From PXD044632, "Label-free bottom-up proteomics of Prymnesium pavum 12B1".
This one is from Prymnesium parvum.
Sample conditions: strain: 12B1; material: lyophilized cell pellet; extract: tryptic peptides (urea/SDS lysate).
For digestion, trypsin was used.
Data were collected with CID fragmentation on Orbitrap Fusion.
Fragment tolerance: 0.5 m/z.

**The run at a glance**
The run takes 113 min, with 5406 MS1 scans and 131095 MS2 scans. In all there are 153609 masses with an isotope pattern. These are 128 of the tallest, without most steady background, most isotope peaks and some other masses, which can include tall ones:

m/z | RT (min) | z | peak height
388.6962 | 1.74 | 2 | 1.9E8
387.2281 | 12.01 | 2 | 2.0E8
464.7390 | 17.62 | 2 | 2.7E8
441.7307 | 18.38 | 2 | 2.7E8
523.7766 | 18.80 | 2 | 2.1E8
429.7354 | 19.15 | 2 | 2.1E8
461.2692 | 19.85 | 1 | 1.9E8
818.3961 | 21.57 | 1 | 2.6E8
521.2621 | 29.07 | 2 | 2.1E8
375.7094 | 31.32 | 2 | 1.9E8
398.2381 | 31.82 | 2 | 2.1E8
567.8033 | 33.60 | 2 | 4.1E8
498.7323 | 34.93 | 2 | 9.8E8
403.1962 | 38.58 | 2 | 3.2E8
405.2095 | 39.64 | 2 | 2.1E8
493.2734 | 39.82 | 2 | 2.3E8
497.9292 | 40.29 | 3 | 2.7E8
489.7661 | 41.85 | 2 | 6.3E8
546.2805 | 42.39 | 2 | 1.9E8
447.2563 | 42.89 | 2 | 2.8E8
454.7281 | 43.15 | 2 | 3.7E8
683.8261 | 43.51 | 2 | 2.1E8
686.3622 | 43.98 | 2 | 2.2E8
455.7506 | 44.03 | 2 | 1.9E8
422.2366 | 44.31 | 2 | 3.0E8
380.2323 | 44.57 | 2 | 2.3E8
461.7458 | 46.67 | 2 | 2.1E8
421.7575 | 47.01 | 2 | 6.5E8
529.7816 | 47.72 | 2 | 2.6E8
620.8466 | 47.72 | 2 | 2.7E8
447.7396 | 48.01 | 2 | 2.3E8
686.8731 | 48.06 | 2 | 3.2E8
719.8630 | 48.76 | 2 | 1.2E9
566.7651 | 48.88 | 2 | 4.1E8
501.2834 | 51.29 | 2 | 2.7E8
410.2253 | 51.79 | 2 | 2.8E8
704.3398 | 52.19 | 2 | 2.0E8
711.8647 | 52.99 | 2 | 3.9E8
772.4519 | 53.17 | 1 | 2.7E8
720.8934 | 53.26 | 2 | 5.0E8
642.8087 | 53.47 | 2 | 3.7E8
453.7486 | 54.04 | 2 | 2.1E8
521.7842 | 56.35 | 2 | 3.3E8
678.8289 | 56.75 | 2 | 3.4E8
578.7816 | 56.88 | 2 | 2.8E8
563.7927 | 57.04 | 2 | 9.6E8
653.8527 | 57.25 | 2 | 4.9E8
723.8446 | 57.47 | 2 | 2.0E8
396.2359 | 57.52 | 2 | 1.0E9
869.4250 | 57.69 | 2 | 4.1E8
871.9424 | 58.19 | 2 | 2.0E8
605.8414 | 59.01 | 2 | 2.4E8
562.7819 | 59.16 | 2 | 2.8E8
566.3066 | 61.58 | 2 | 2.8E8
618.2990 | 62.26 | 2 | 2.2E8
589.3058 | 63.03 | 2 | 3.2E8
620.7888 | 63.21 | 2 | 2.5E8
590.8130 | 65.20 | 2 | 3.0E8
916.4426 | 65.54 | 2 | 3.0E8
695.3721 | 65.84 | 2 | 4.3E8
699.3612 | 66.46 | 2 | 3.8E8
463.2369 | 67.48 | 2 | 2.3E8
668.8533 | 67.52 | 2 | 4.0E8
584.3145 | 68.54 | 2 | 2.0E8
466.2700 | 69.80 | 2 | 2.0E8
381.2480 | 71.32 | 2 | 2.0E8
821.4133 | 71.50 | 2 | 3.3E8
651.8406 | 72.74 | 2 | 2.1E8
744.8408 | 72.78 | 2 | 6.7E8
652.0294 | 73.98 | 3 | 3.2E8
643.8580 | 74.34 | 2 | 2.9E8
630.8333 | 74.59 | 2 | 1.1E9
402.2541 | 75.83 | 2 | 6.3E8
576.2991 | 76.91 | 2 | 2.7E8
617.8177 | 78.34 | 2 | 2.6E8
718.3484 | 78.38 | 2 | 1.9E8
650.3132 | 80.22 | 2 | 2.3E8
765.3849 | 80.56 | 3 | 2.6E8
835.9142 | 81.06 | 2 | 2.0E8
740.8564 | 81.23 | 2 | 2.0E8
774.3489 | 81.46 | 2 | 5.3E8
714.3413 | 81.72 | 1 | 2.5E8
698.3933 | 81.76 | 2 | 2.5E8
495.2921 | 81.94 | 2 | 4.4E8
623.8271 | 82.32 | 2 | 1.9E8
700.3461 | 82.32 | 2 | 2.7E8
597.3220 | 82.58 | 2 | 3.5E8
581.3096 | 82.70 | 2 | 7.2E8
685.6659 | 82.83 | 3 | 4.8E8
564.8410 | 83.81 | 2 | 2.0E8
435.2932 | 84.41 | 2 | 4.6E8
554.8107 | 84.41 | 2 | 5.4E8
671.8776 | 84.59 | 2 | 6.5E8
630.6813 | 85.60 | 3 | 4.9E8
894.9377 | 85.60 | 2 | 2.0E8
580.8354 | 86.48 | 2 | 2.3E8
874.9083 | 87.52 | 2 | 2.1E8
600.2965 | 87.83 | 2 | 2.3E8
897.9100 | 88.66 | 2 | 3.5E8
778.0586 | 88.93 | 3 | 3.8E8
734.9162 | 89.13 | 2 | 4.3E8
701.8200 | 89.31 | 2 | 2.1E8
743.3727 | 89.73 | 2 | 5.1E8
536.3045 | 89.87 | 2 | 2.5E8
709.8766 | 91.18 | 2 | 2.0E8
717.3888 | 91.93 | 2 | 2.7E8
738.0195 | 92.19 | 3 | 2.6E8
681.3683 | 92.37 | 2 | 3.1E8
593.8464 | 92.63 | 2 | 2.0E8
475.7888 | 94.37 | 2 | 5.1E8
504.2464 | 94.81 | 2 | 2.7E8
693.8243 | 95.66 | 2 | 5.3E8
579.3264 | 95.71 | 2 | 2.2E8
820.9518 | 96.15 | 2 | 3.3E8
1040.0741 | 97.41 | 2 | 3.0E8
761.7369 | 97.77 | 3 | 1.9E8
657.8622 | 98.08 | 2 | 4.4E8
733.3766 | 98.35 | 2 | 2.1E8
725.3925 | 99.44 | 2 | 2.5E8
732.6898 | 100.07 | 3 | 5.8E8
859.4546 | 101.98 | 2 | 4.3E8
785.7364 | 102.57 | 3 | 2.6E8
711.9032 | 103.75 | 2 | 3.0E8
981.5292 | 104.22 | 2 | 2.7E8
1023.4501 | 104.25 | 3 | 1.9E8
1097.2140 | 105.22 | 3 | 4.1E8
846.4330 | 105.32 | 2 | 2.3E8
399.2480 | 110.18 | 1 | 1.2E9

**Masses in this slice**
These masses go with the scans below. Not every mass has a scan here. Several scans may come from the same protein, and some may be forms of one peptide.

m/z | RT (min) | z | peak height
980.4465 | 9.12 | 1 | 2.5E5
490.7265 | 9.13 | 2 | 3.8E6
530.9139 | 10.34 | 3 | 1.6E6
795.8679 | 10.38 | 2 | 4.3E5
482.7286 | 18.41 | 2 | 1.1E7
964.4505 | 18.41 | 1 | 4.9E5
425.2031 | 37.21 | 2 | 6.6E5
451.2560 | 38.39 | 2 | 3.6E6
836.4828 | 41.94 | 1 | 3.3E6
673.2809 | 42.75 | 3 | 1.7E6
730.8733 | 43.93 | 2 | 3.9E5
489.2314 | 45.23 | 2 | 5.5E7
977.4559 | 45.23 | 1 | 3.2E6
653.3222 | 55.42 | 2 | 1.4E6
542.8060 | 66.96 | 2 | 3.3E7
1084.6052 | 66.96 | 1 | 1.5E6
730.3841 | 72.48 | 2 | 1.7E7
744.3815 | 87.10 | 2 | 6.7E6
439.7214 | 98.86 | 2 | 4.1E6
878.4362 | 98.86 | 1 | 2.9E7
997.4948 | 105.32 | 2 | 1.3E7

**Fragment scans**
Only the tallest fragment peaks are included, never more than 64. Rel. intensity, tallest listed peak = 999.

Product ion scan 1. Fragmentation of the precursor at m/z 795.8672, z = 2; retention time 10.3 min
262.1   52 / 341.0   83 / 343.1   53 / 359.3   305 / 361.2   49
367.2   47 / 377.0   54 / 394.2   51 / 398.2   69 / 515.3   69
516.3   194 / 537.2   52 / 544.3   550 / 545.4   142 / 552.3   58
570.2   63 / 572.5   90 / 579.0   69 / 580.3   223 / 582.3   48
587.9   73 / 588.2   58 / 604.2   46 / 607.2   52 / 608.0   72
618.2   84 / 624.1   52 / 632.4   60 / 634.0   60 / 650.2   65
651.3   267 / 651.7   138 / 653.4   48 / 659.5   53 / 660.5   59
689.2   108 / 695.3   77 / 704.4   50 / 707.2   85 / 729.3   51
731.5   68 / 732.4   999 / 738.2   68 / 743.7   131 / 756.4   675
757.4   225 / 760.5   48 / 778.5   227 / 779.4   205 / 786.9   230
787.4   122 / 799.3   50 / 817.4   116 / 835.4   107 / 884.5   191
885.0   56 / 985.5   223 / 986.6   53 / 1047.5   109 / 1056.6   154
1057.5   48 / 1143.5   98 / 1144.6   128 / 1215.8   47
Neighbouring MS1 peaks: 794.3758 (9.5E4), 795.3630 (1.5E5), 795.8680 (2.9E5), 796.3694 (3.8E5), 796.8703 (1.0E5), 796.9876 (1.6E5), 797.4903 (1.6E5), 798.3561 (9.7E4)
Fragment ions: 359.3 (y3), 544.3 (y5), 545.4 (y5 13C), 572.5 (y11^2), 588.2 (b7-18), 651.3 (y13^2), 659.5 (y6), 707.2 (b8), 756.4 (y7), 757.4 (y7 13C), 786.9 (parent-18^2), 817.4 (b9-18), 835.4 (b9), 884.5 (y8), 985.5 (y9), 986.6 (y9 13C), 1047.5 (b11), 1056.6 (y10), 1057.5 (y10 13C), 1143.5 (y11)
Peptide candidates:
* SSDSASATQPDGKPSR (secure)

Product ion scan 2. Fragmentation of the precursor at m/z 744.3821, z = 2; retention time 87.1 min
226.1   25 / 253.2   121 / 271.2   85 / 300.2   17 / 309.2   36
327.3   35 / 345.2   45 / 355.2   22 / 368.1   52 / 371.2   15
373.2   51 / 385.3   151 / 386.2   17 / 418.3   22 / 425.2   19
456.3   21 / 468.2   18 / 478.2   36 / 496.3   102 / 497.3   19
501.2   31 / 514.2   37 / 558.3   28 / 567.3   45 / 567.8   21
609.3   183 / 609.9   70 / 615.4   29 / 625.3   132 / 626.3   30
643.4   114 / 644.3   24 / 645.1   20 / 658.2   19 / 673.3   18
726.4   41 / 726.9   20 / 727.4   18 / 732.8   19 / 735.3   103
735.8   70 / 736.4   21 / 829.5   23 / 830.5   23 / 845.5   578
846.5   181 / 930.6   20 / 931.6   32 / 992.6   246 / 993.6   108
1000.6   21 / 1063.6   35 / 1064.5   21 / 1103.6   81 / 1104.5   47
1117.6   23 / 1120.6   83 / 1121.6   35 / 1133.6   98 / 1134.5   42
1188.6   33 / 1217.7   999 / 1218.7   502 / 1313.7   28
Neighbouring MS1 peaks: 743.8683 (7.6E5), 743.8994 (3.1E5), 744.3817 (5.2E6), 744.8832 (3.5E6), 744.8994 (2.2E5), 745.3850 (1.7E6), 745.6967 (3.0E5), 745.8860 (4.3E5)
Fragment ions: 253.2 (b3-18), 271.2 (b3), 368.1 (b4), 385.3 (y3), 386.2 (y3 13C), 425.2 (b5), 478.2 (b6-18), 496.3 (b6), 514.2 (y4), 609.3 (y11^2), 615.4 (a7), 625.3 (b7-18), 643.4 (b7), 735.3 (parent-18^2), 845.5 (y7), 846.5 (y7 13C), 992.6 (y8), 993.6 (y8 13C), 1063.6 (y9), 1064.5 (y9 13C), 1103.6 (b11), 1104.5 (b11 13C), 1120.6 (y10), 1121.6 (y10 13C), 1217.7 (y11), 1218.7 (y11 13C), 1313.7 (b13)
Peptide candidates:
* [Formyl]-GGKPGAFPSFEPIR (favoured)

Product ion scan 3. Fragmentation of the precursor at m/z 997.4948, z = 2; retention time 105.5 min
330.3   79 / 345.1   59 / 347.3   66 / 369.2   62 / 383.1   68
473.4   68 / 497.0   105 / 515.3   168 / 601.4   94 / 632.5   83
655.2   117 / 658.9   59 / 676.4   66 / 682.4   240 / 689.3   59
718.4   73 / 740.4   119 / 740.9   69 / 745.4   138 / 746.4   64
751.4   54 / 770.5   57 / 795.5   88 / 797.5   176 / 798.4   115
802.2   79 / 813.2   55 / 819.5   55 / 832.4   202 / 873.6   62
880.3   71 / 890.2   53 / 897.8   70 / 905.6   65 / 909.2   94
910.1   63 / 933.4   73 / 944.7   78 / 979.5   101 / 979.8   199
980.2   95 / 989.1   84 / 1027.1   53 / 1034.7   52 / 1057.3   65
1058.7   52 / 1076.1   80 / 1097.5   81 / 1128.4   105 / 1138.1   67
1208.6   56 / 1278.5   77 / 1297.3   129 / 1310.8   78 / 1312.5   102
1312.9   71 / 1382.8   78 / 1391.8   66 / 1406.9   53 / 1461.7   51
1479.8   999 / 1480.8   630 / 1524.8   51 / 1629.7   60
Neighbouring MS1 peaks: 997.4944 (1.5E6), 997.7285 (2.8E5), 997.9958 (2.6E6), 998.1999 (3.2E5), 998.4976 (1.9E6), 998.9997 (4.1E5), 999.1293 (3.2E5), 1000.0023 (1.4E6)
Fragment ions: 330.3 (b3), 369.2 (b4-18), 515.3 (b5), 682.4 (y6), 740.4 (y13^2), 795.5 (y14-18^2), 797.5 (y7), 798.4 (y7 13C), 1382.8 (y12), 1391.8 (b13-18), 1479.8 (y13), 1480.8 (y13 13C)
Peptide candidates:
* SELGQPPLDLFDPFGFSK (probable)

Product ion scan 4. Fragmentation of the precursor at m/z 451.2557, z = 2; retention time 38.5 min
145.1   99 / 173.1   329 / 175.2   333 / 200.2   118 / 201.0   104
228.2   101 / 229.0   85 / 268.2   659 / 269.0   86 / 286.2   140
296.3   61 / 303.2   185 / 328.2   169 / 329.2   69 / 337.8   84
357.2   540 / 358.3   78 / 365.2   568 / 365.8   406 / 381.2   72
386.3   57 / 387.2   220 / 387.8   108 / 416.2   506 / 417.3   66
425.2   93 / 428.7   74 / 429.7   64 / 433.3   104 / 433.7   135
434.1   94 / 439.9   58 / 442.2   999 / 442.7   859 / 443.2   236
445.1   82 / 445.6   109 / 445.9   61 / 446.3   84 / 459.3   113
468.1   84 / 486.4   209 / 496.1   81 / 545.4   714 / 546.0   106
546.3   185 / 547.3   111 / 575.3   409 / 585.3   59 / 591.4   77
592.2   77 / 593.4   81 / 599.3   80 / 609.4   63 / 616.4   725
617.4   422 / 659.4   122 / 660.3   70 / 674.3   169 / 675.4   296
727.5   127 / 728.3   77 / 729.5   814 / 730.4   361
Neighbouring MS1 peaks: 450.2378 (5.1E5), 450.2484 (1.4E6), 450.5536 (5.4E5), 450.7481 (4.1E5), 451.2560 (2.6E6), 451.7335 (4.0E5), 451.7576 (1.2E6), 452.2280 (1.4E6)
Fragment ions: 145.1 (a2), 173.1 (b2), 175.2 (y1), 268.2 (b3-18), 286.2 (b3), 303.2 (y2), 357.2 (b4), 358.3 (b4 13C), 365.2 (y6^2), 416.2 (y3), 417.3 (y3 13C), 442.2 (parent-18^2), 486.4 (b5), 545.4 (y4), 599.3 (b6), 616.4 (y5), 727.5 (b7), 728.3 (b7 13C), 729.5 (y6), 730.4 (y6 13C)
Peptide candidates:
* ATLAEIQR (probable)
* ATIAELQR (outside chance)
The I/L forms fit the peaks equally well.

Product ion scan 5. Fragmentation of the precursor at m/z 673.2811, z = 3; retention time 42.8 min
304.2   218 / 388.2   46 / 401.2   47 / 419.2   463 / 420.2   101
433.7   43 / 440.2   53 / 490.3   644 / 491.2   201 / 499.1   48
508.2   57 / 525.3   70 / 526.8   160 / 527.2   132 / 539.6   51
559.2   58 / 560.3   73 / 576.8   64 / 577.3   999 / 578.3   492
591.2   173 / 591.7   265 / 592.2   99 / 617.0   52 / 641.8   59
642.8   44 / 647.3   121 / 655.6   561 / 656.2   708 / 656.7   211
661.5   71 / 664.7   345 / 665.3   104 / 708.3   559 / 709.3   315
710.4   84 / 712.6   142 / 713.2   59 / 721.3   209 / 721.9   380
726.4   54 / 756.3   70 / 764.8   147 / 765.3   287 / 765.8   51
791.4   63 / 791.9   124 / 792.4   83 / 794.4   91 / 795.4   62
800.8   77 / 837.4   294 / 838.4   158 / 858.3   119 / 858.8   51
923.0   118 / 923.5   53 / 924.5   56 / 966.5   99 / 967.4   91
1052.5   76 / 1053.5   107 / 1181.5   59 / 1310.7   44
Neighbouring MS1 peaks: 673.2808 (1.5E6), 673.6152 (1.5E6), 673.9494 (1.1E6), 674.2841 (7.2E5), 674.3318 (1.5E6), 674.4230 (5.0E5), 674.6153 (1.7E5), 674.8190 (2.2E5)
Fragment ions: 304.2 (y2), 401.2 (y3-18), 419.2 (y3), 420.2 (y3 13C), 490.3 (y4), 491.2 (y4 13C), 526.8 (b10^2), 559.2 (y5-18), 560.3 (y5-17), 577.3 (y5), 578.3 (y5 13C), 591.7 (b11^2), 656.2 (b12^2), 665.3 (b7), 708.3 (y6), 709.3 (y6 13C), 712.6 (b13-18^2 or y12^2), 721.3 (b13^2), 764.8 (b14^2), 791.4 (b15-18^2), 794.4 (b8), 837.4 (y7), 838.4 (y7 13C), 858.3 (b16^2), 923.5 (b9), 966.5 (y8), 1052.5 (b10), 1181.5 (b11), 1310.7 (b12)
Peptide candidates:
* IANHSAAEEEEEMSADER (secure)

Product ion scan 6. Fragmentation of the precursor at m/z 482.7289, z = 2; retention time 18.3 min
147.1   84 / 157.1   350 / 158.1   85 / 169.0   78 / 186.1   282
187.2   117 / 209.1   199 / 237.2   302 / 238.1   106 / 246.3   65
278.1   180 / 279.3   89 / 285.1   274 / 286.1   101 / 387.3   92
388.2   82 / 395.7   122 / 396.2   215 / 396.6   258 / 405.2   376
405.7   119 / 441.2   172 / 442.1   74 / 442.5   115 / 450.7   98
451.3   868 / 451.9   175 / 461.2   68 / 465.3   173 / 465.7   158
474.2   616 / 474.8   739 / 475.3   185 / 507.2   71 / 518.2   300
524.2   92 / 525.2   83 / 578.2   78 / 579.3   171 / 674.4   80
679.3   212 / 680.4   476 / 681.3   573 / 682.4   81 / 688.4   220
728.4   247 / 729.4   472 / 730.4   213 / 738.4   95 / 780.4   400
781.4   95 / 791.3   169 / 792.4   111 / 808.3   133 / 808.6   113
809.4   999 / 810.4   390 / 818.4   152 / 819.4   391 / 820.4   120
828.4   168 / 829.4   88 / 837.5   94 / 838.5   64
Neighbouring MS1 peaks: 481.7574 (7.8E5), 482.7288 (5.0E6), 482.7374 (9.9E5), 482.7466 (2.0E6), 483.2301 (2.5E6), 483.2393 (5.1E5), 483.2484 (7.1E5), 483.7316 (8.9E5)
Fragment ions: 147.1 (y1), 157.1 (b2), 278.1 (y2), 387.3 (b4), 405.2 (y6^2), 441.2 (y3), 507.2 (b5-17), 524.2 (b5), 578.2 (y4), 679.3 (y5), 791.3 (y6-17), 792.4 (y6-17 13C), 808.3 (y6), 818.4 (b7)
Peptide candidates:
* GVETHYMK (secure)

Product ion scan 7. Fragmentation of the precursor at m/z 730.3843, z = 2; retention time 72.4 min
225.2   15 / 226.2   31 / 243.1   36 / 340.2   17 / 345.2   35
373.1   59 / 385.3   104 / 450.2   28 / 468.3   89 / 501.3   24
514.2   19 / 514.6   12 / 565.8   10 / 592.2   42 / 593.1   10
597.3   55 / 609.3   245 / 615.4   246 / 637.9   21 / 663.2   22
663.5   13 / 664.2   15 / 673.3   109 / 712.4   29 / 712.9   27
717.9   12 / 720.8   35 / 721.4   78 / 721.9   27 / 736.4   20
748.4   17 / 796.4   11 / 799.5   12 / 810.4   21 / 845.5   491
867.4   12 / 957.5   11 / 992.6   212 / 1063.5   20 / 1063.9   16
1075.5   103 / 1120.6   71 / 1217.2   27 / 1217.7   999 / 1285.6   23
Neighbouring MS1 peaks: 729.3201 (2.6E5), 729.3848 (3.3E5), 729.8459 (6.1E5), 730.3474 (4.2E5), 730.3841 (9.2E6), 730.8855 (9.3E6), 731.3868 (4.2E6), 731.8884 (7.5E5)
Fragment ions: 225.2 (b3-18), 226.2 (b3-17), 243.1 (b3), 340.2 (b4), 385.3 (y3), 450.2 (b6-18), 468.3 (b6), 597.3 (b7-18), 609.3 (y11^2), 615.4 (b7), 673.3 (y12^2), 712.4 (b8), 721.4 (parent-18^2), 748.4 (y6), 845.5 (y7), 992.6 (y8), 1063.5 (y9), 1075.5 (b11), 1120.6 (y10), 1217.7 (y11), 1285.6 (b13)
Peptide candidates:
* GGKPGAFPSFEPIR (secure)

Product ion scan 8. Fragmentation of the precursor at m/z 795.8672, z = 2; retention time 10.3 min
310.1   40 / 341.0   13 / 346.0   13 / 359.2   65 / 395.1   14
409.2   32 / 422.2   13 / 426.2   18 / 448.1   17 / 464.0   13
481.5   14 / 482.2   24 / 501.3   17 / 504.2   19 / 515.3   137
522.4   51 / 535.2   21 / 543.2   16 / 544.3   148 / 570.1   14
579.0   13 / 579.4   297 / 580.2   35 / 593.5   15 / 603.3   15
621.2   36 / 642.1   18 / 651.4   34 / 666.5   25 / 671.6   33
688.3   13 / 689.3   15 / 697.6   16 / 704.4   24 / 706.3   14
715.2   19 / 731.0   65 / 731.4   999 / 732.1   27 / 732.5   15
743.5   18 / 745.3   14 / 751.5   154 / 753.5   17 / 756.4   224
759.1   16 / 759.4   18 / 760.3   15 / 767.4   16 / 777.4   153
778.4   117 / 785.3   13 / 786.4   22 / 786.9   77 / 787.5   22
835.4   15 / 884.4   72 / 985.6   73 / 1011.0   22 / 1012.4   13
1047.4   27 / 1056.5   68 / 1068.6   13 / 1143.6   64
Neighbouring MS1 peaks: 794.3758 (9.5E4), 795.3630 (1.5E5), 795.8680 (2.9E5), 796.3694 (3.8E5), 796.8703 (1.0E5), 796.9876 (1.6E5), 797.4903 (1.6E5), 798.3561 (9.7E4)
The same precursor as scan 1 and at about the same time. Recurring here: scan 1's b11, y5, y7, y8, y9, y10, y11 and y13^2.
Fragment ions: 535.2 (b6), 544.3 (y5), 651.4 (y13^2), 756.4 (y7), 786.9 (parent-18^2), 884.4 (y8), 985.6 (y9), 1047.4 (b11), 1056.5 (y10), 1143.6 (y11)
Peptide candidates:
* SSDSASATQPDGKPSR (secure)

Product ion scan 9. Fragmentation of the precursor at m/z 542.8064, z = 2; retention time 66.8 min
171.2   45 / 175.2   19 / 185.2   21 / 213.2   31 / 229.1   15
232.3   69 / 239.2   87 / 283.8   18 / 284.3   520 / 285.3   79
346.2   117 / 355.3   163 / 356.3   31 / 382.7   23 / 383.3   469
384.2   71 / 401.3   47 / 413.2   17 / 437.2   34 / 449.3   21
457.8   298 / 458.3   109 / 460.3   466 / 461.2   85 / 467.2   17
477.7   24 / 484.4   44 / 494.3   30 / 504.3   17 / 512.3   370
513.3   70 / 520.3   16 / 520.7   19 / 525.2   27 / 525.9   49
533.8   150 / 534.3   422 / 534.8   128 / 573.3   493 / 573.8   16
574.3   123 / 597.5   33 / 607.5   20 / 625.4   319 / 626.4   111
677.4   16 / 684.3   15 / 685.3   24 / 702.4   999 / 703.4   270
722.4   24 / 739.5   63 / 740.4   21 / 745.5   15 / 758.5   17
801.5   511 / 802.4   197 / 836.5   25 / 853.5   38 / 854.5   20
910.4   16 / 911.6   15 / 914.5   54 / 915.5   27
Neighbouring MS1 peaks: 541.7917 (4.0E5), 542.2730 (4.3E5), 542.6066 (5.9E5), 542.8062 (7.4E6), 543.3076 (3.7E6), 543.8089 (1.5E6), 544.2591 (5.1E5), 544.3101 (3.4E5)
Fragment ions: 171.2 (b2), 175.2 (y1), 232.3 (y2), 284.3 (b3), 346.2 (y3), 355.3 (a4), 383.3 (b4), 384.2 (b4 13C), 401.3 (y7^2), 457.8 (y8^2), 460.3 (y4), 461.2 (y4 13C), 484.4 (a5), 494.3 (b5-18), 512.3 (b5), 513.3 (b5 13C), 534.3 (parent-18^2), 573.3 (y5), 597.5 (a6), 625.4 (b6), 626.4 (b6 13C), 685.3 (y6-17), 702.4 (y6), 703.4 (y6 13C), 722.4 (b7-17), 739.5 (b7), 740.4 (b7 13C), 801.5 (y7), 802.4 (y7 13C), 836.5 (b8-17), 853.5 (b8), 854.5 (b8 13C), 914.5 (y8), 915.5 (y8 13C)
Peptide candidates:
* GLLVEINNGR (secure)

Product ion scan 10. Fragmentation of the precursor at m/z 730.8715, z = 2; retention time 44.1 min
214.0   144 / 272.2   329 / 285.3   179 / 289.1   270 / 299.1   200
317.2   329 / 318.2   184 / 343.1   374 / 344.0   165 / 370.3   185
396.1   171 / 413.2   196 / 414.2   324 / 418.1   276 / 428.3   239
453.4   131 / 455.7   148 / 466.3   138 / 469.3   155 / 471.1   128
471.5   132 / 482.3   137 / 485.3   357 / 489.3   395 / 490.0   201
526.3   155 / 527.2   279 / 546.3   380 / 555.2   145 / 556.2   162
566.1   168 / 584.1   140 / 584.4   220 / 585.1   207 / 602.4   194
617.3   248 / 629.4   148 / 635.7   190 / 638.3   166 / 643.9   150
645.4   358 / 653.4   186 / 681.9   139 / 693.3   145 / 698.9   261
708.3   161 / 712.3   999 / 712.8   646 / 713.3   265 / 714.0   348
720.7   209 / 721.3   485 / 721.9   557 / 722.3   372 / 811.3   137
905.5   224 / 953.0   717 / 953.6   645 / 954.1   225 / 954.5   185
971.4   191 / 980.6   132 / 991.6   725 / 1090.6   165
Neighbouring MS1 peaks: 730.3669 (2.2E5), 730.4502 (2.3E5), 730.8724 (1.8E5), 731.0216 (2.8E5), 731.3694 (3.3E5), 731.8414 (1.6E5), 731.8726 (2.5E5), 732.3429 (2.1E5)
Fragment ions: 289.1 (y2), 299.1 (b3), 370.3 (b4), 418.1 (y3), 469.3 (b5), 489.3 (y4), 602.4 (y5), 712.3 (b7-18), 721.3 (parent-18^2), 953.6 (b9-18), 971.4 (b9), 991.6 (y8), 1090.6 (y9)
Peptide candidates:
* LANAVNM[Oxidation]QIAENR as its M+1 isotope (probable)

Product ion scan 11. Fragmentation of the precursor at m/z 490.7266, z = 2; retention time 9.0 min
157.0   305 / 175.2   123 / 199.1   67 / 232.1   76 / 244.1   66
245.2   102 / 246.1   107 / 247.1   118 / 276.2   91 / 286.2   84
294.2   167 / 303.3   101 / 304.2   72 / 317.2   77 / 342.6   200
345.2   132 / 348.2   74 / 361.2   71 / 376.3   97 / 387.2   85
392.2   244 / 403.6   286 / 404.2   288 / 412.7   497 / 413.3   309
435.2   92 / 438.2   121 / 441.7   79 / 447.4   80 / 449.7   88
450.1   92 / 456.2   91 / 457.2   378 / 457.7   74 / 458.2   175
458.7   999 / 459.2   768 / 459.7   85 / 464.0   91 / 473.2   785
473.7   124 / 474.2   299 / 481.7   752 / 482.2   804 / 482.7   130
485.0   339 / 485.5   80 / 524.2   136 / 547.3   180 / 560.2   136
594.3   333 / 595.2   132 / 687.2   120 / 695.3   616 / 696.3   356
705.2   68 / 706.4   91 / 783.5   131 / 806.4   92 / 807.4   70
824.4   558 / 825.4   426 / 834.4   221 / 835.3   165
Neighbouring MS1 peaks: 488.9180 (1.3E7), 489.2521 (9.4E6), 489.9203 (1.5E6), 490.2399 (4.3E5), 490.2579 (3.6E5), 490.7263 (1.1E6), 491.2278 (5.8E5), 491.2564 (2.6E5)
Against scan 6, this peptide measures about 16.00 Da heavier. Shared peaks include that scan's b2, b4 and b5. Shifted by that mass: scan 6's b7 to 834.4, y2 to 294.2, y3 to 457.2, y4 to 594.3, y5 to 695.3.
Fragment ions: 157.0 (b2), 276.2 (y2-18), 286.2 (b3), 294.2 (y2), 348.2 (y5^2), 387.2 (b4), 412.7 (y6^2), 457.2 (y3), 482.2 (parent-18^2), 524.2 (b5), 594.3 (y4), 595.2 (y4 13C), 687.2 (b6), 695.3 (y5), 696.3 (y5 13C), 824.4 (y6), 834.4 (b7)
Peptide candidates:
* GVETHYM[Oxidation]K (secure)

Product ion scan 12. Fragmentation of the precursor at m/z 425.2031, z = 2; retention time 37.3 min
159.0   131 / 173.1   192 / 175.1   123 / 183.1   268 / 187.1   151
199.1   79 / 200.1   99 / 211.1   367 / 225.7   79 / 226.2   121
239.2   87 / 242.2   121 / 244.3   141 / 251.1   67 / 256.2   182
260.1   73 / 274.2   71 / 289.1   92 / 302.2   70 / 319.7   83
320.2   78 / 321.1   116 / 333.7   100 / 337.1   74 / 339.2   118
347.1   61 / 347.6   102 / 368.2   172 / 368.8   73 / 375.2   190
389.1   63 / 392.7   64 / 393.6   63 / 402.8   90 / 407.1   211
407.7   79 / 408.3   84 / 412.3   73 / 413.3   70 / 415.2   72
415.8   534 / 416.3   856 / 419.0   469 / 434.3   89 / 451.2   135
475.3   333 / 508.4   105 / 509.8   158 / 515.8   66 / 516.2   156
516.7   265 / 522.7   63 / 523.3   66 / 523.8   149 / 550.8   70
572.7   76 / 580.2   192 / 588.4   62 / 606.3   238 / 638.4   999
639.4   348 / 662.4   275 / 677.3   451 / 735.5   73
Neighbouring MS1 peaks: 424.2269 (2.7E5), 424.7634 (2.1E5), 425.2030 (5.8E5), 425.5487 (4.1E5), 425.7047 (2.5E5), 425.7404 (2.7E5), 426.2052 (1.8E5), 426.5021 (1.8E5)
Fragment ions: 159.0 (Imm-W), 173.1 (b2), 175.1 (y1), 226.2 (b3-18), 244.3 (b3), 289.1 (y2), 339.2 (y5^2), 375.2 (b4), 416.3 (parent-18^2), 475.3 (y3), 606.3 (y4), 677.3 (y5)
Peptide candidates:
* ATAMWNR (favoured)

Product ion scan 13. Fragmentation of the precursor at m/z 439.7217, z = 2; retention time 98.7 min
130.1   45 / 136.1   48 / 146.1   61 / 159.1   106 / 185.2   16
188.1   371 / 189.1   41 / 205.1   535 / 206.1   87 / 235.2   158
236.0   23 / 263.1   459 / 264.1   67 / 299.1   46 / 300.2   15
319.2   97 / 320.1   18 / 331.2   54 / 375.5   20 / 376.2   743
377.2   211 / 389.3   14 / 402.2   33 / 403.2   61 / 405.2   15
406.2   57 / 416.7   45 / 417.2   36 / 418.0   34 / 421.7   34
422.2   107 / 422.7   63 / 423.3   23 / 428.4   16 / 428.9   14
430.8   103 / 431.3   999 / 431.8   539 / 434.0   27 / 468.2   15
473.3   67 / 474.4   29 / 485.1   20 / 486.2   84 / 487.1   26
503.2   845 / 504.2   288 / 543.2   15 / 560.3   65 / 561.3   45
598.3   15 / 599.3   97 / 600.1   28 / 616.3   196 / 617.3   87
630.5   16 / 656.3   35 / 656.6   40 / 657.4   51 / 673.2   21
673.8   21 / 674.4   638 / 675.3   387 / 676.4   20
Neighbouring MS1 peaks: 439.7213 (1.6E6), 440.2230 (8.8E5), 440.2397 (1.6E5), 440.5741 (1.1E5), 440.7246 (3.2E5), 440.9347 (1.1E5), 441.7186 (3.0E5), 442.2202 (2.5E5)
Fragment ions: 159.1 (Imm-W), 205.1 (y1), 235.2 (a2), 263.1 (b2), 319.2 (y2), 376.2 (b3), 377.2 (b3 13C), 406.2 (y3), 430.8 (parent-18^2), 473.3 (b4), 474.4 (b4 13C), 486.2 (y4-17), 487.1 (y4-17 13C), 503.2 (y4), 504.2 (y4 13C), 560.3 (b5), 598.3 (y5-18), 599.3 (y5-17), 600.1 (y5-17 13C), 616.3 (y5), 617.3 (y5 13C), 656.3 (b6-18), 657.4 (b6-17), 674.4 (b6)
Peptide candidates:
* YVLPSNW (secure)

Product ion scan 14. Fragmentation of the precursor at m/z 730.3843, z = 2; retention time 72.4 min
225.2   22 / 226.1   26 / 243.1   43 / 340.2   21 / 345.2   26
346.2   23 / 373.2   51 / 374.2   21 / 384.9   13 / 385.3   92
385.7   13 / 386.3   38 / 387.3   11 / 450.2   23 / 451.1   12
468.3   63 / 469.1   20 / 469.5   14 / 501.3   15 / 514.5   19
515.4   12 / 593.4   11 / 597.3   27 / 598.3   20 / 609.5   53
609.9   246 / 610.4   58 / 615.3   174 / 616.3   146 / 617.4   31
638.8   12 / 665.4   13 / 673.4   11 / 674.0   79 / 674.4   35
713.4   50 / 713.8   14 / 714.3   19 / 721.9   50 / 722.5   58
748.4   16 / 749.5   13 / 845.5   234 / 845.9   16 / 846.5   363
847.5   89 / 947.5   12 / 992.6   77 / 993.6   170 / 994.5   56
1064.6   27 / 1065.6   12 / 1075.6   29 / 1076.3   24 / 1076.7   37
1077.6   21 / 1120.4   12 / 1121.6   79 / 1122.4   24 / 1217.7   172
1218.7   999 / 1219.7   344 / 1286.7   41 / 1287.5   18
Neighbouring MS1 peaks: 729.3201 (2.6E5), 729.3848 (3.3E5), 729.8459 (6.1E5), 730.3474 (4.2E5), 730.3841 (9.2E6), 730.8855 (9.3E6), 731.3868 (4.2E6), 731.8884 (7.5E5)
The same precursor as scan 7 and at about the same time. Shared peaks include scan 7's b7, b11, y3, y6, y7, y8, y11 and y11^2.
Fragment ions: 225.2 (b3-18), 226.1 (b3-17), 243.1 (b3), 340.2 (b4), 385.3 (y3), 450.2 (b6-18), 468.3 (b6), 469.1 (b6 13C), 597.3 (b7-18), 609.5 (y11^2), 615.3 (b7), 748.4 (y6), 845.5 (y7), 992.6 (y8), 1075.6 (b11), 1217.7 (y11)
Peptide candidates:
* GGKPGAFPSFEPIR (secure)

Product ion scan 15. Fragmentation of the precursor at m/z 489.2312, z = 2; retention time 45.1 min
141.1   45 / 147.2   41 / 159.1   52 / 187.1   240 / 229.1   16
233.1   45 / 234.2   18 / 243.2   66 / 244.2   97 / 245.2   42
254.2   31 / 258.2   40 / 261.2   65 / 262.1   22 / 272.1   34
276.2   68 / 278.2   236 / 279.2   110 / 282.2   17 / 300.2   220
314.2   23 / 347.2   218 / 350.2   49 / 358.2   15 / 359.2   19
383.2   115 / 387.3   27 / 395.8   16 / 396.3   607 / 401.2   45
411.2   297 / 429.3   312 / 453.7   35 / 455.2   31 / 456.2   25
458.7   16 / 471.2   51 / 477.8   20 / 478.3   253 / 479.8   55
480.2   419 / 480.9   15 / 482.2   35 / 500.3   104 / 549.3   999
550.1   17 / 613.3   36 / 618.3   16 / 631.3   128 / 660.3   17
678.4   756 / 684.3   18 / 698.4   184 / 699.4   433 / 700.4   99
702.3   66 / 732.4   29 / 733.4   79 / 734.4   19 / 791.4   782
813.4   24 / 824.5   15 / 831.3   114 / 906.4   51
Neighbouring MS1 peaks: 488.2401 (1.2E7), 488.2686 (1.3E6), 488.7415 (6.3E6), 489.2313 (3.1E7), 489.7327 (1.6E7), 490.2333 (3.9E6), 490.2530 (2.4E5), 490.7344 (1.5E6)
Fragment ions: 147.2 (y1), 159.1 (a2), 187.1 (b2), 258.2 (y2-18), 272.1 (a3), 276.2 (y2), 282.2 (b3-18), 300.2 (b3), 347.2 (y3), 396.3 (y7^2), 401.2 (a4), 411.2 (b4-18), 429.3 (b4), 478.3 (y4), 480.2 (parent-18^2), 482.2 (b5-18), 500.3 (b5), 549.3 (y5), 613.3 (b6-18), 631.3 (b6), 660.3 (y6-18), 678.4 (y6), 684.3 (b7-18), 702.3 (b7), 791.4 (y7), 813.4 (b8-18), 831.3 (b8), 906.4 (y8)
Peptide candidates:
* ADLEAMAEK (secure)

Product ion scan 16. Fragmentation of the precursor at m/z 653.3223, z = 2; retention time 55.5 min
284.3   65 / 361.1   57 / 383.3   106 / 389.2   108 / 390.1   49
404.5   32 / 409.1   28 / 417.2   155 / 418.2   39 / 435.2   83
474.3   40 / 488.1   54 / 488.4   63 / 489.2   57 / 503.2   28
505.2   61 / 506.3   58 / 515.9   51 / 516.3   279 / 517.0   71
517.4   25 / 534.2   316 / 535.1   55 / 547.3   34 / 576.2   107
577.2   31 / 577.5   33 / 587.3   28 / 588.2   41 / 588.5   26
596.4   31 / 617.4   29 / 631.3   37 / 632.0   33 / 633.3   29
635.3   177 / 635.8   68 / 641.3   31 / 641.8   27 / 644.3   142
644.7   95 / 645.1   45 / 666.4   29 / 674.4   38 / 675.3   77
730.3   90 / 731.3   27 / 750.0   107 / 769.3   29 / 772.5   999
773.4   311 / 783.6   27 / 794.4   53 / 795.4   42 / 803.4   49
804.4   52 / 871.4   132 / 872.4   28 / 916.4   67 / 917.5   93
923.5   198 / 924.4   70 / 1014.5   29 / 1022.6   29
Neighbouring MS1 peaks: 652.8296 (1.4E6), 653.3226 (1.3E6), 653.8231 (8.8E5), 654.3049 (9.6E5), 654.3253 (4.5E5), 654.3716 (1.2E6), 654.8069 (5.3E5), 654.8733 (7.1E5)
Fragment ions: 417.2 (b4-18), 418.2 (b4-18 13C), 435.2 (b4), 505.2 (y4), 516.3 (b5-18), 534.2 (b5), 535.1 (b5 13C), 576.2 (y5), 577.2 (y5 13C), 631.3 (b6), 644.3 (parent-18^2), 675.3 (y6), 730.3 (b7), 731.3 (b7 13C), 772.5 (y7), 773.4 (y7 13C), 871.4 (y8), 872.4 (y8 13C)
Peptide candidates:
* ETGFVPVATNDR (secure)

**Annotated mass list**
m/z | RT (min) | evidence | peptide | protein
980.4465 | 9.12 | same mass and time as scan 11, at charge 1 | GVETHYM[Oxidation]K | Chlorophyll a-b binding protein, chloroplastic (A0AB34J772)
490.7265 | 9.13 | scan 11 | GVETHYM[Oxidation]K | Chlorophyll a-b binding protein, chloroplastic (A0AB34J772)
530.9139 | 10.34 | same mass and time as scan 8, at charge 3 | SSDSASATQPDGKPSR | Uncharacterized protein (A0AB34JW72)
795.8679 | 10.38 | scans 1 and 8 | SSDSASATQPDGKPSR | Uncharacterized protein (A0AB34JW72)
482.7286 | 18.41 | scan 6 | GVETHYMK | Chlorophyll a-b binding protein, chloroplastic (A0AB34J772)
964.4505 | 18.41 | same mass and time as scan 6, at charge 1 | GVETHYMK | Chlorophyll a-b binding protein, chloroplastic (A0AB34J772)
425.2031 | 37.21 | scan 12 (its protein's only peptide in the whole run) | ATAMWNR (uncertain) | Fatty acid desaturase domain-containing protein (A0AB34K6L0), if the peptide is right (rests on one peptide)
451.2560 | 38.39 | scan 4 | ATLAEIQR | PS II complex 12 kDa extrinsic protein (A0AB34IMK9)
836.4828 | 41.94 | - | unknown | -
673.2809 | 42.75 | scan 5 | IANHSAAEEEEEMSADER | Cilia- and flagella-associated protein 36 (A0AB34IDY0)
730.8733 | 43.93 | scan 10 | LANAVNM[Oxidation]QIAENR as its M+1 isotope | Uncharacterized protein (A0AB34JW72)
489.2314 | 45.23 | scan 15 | ADLEAMAEK | Chlorophyll a-b binding protein, chloroplastic (A0AB34J772)
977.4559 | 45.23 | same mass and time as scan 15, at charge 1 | ADLEAMAEK | Chlorophyll a-b binding protein, chloroplastic (A0AB34J772)
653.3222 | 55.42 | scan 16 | ETGFVPVATNDR | PS II complex 12 kDa extrinsic protein (A0AB34IMK9)
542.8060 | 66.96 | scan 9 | GLLVEINNGR | Chlorophyll a-b binding protein, chloroplastic (A0AB34J772)
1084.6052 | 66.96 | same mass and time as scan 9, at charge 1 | GLLVEINNGR | Chlorophyll a-b binding protein, chloroplastic (A0AB34J772)
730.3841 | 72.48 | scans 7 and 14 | GGKPGAFPSFEPIR | Chlorophyll a-b binding protein, chloroplastic (A0AB34J772)
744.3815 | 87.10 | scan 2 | [Formyl]-GGKPGAFPSFEPIR (uncertain) | Chlorophyll a-b binding protein, chloroplastic (A0AB34J772), if the peptide is right
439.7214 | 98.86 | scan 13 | YVLPSNW | Chlorophyll a-b binding protein, chloroplastic (A0AB34J772)
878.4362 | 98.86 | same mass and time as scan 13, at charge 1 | YVLPSNW | Chlorophyll a-b binding protein, chloroplastic (A0AB34J772)
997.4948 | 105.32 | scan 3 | SELGQPPLDLFDPFGFSK | Chlorophyll a-b binding protein, chloroplastic (A0AB34J772)

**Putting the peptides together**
- Scans 1, 8 and 10: 2 peptides of Uncharacterized protein (AB1Y20_016079, A0AB34JW72). These scans cover residues 59-74 and 104-116 of its 314 residues.
- Scans 3, 6, 7, 9, 11, 13, 14 and 15: 6 peptides of Chlorophyll a-b binding protein, chloroplastic (AB1Y20_001867, A0AB34J772). These scans cover residues 30-38, 154-193, 203-212 and 273-279 of its 279 residues. Scan 2 may belong here too.
- Scans 4 and 16: 2 peptides of PS II complex 12 kDa extrinsic protein (AB1Y20_013226, A0AB34IMK9). These scans cover residues 91-110 of its 188 residues.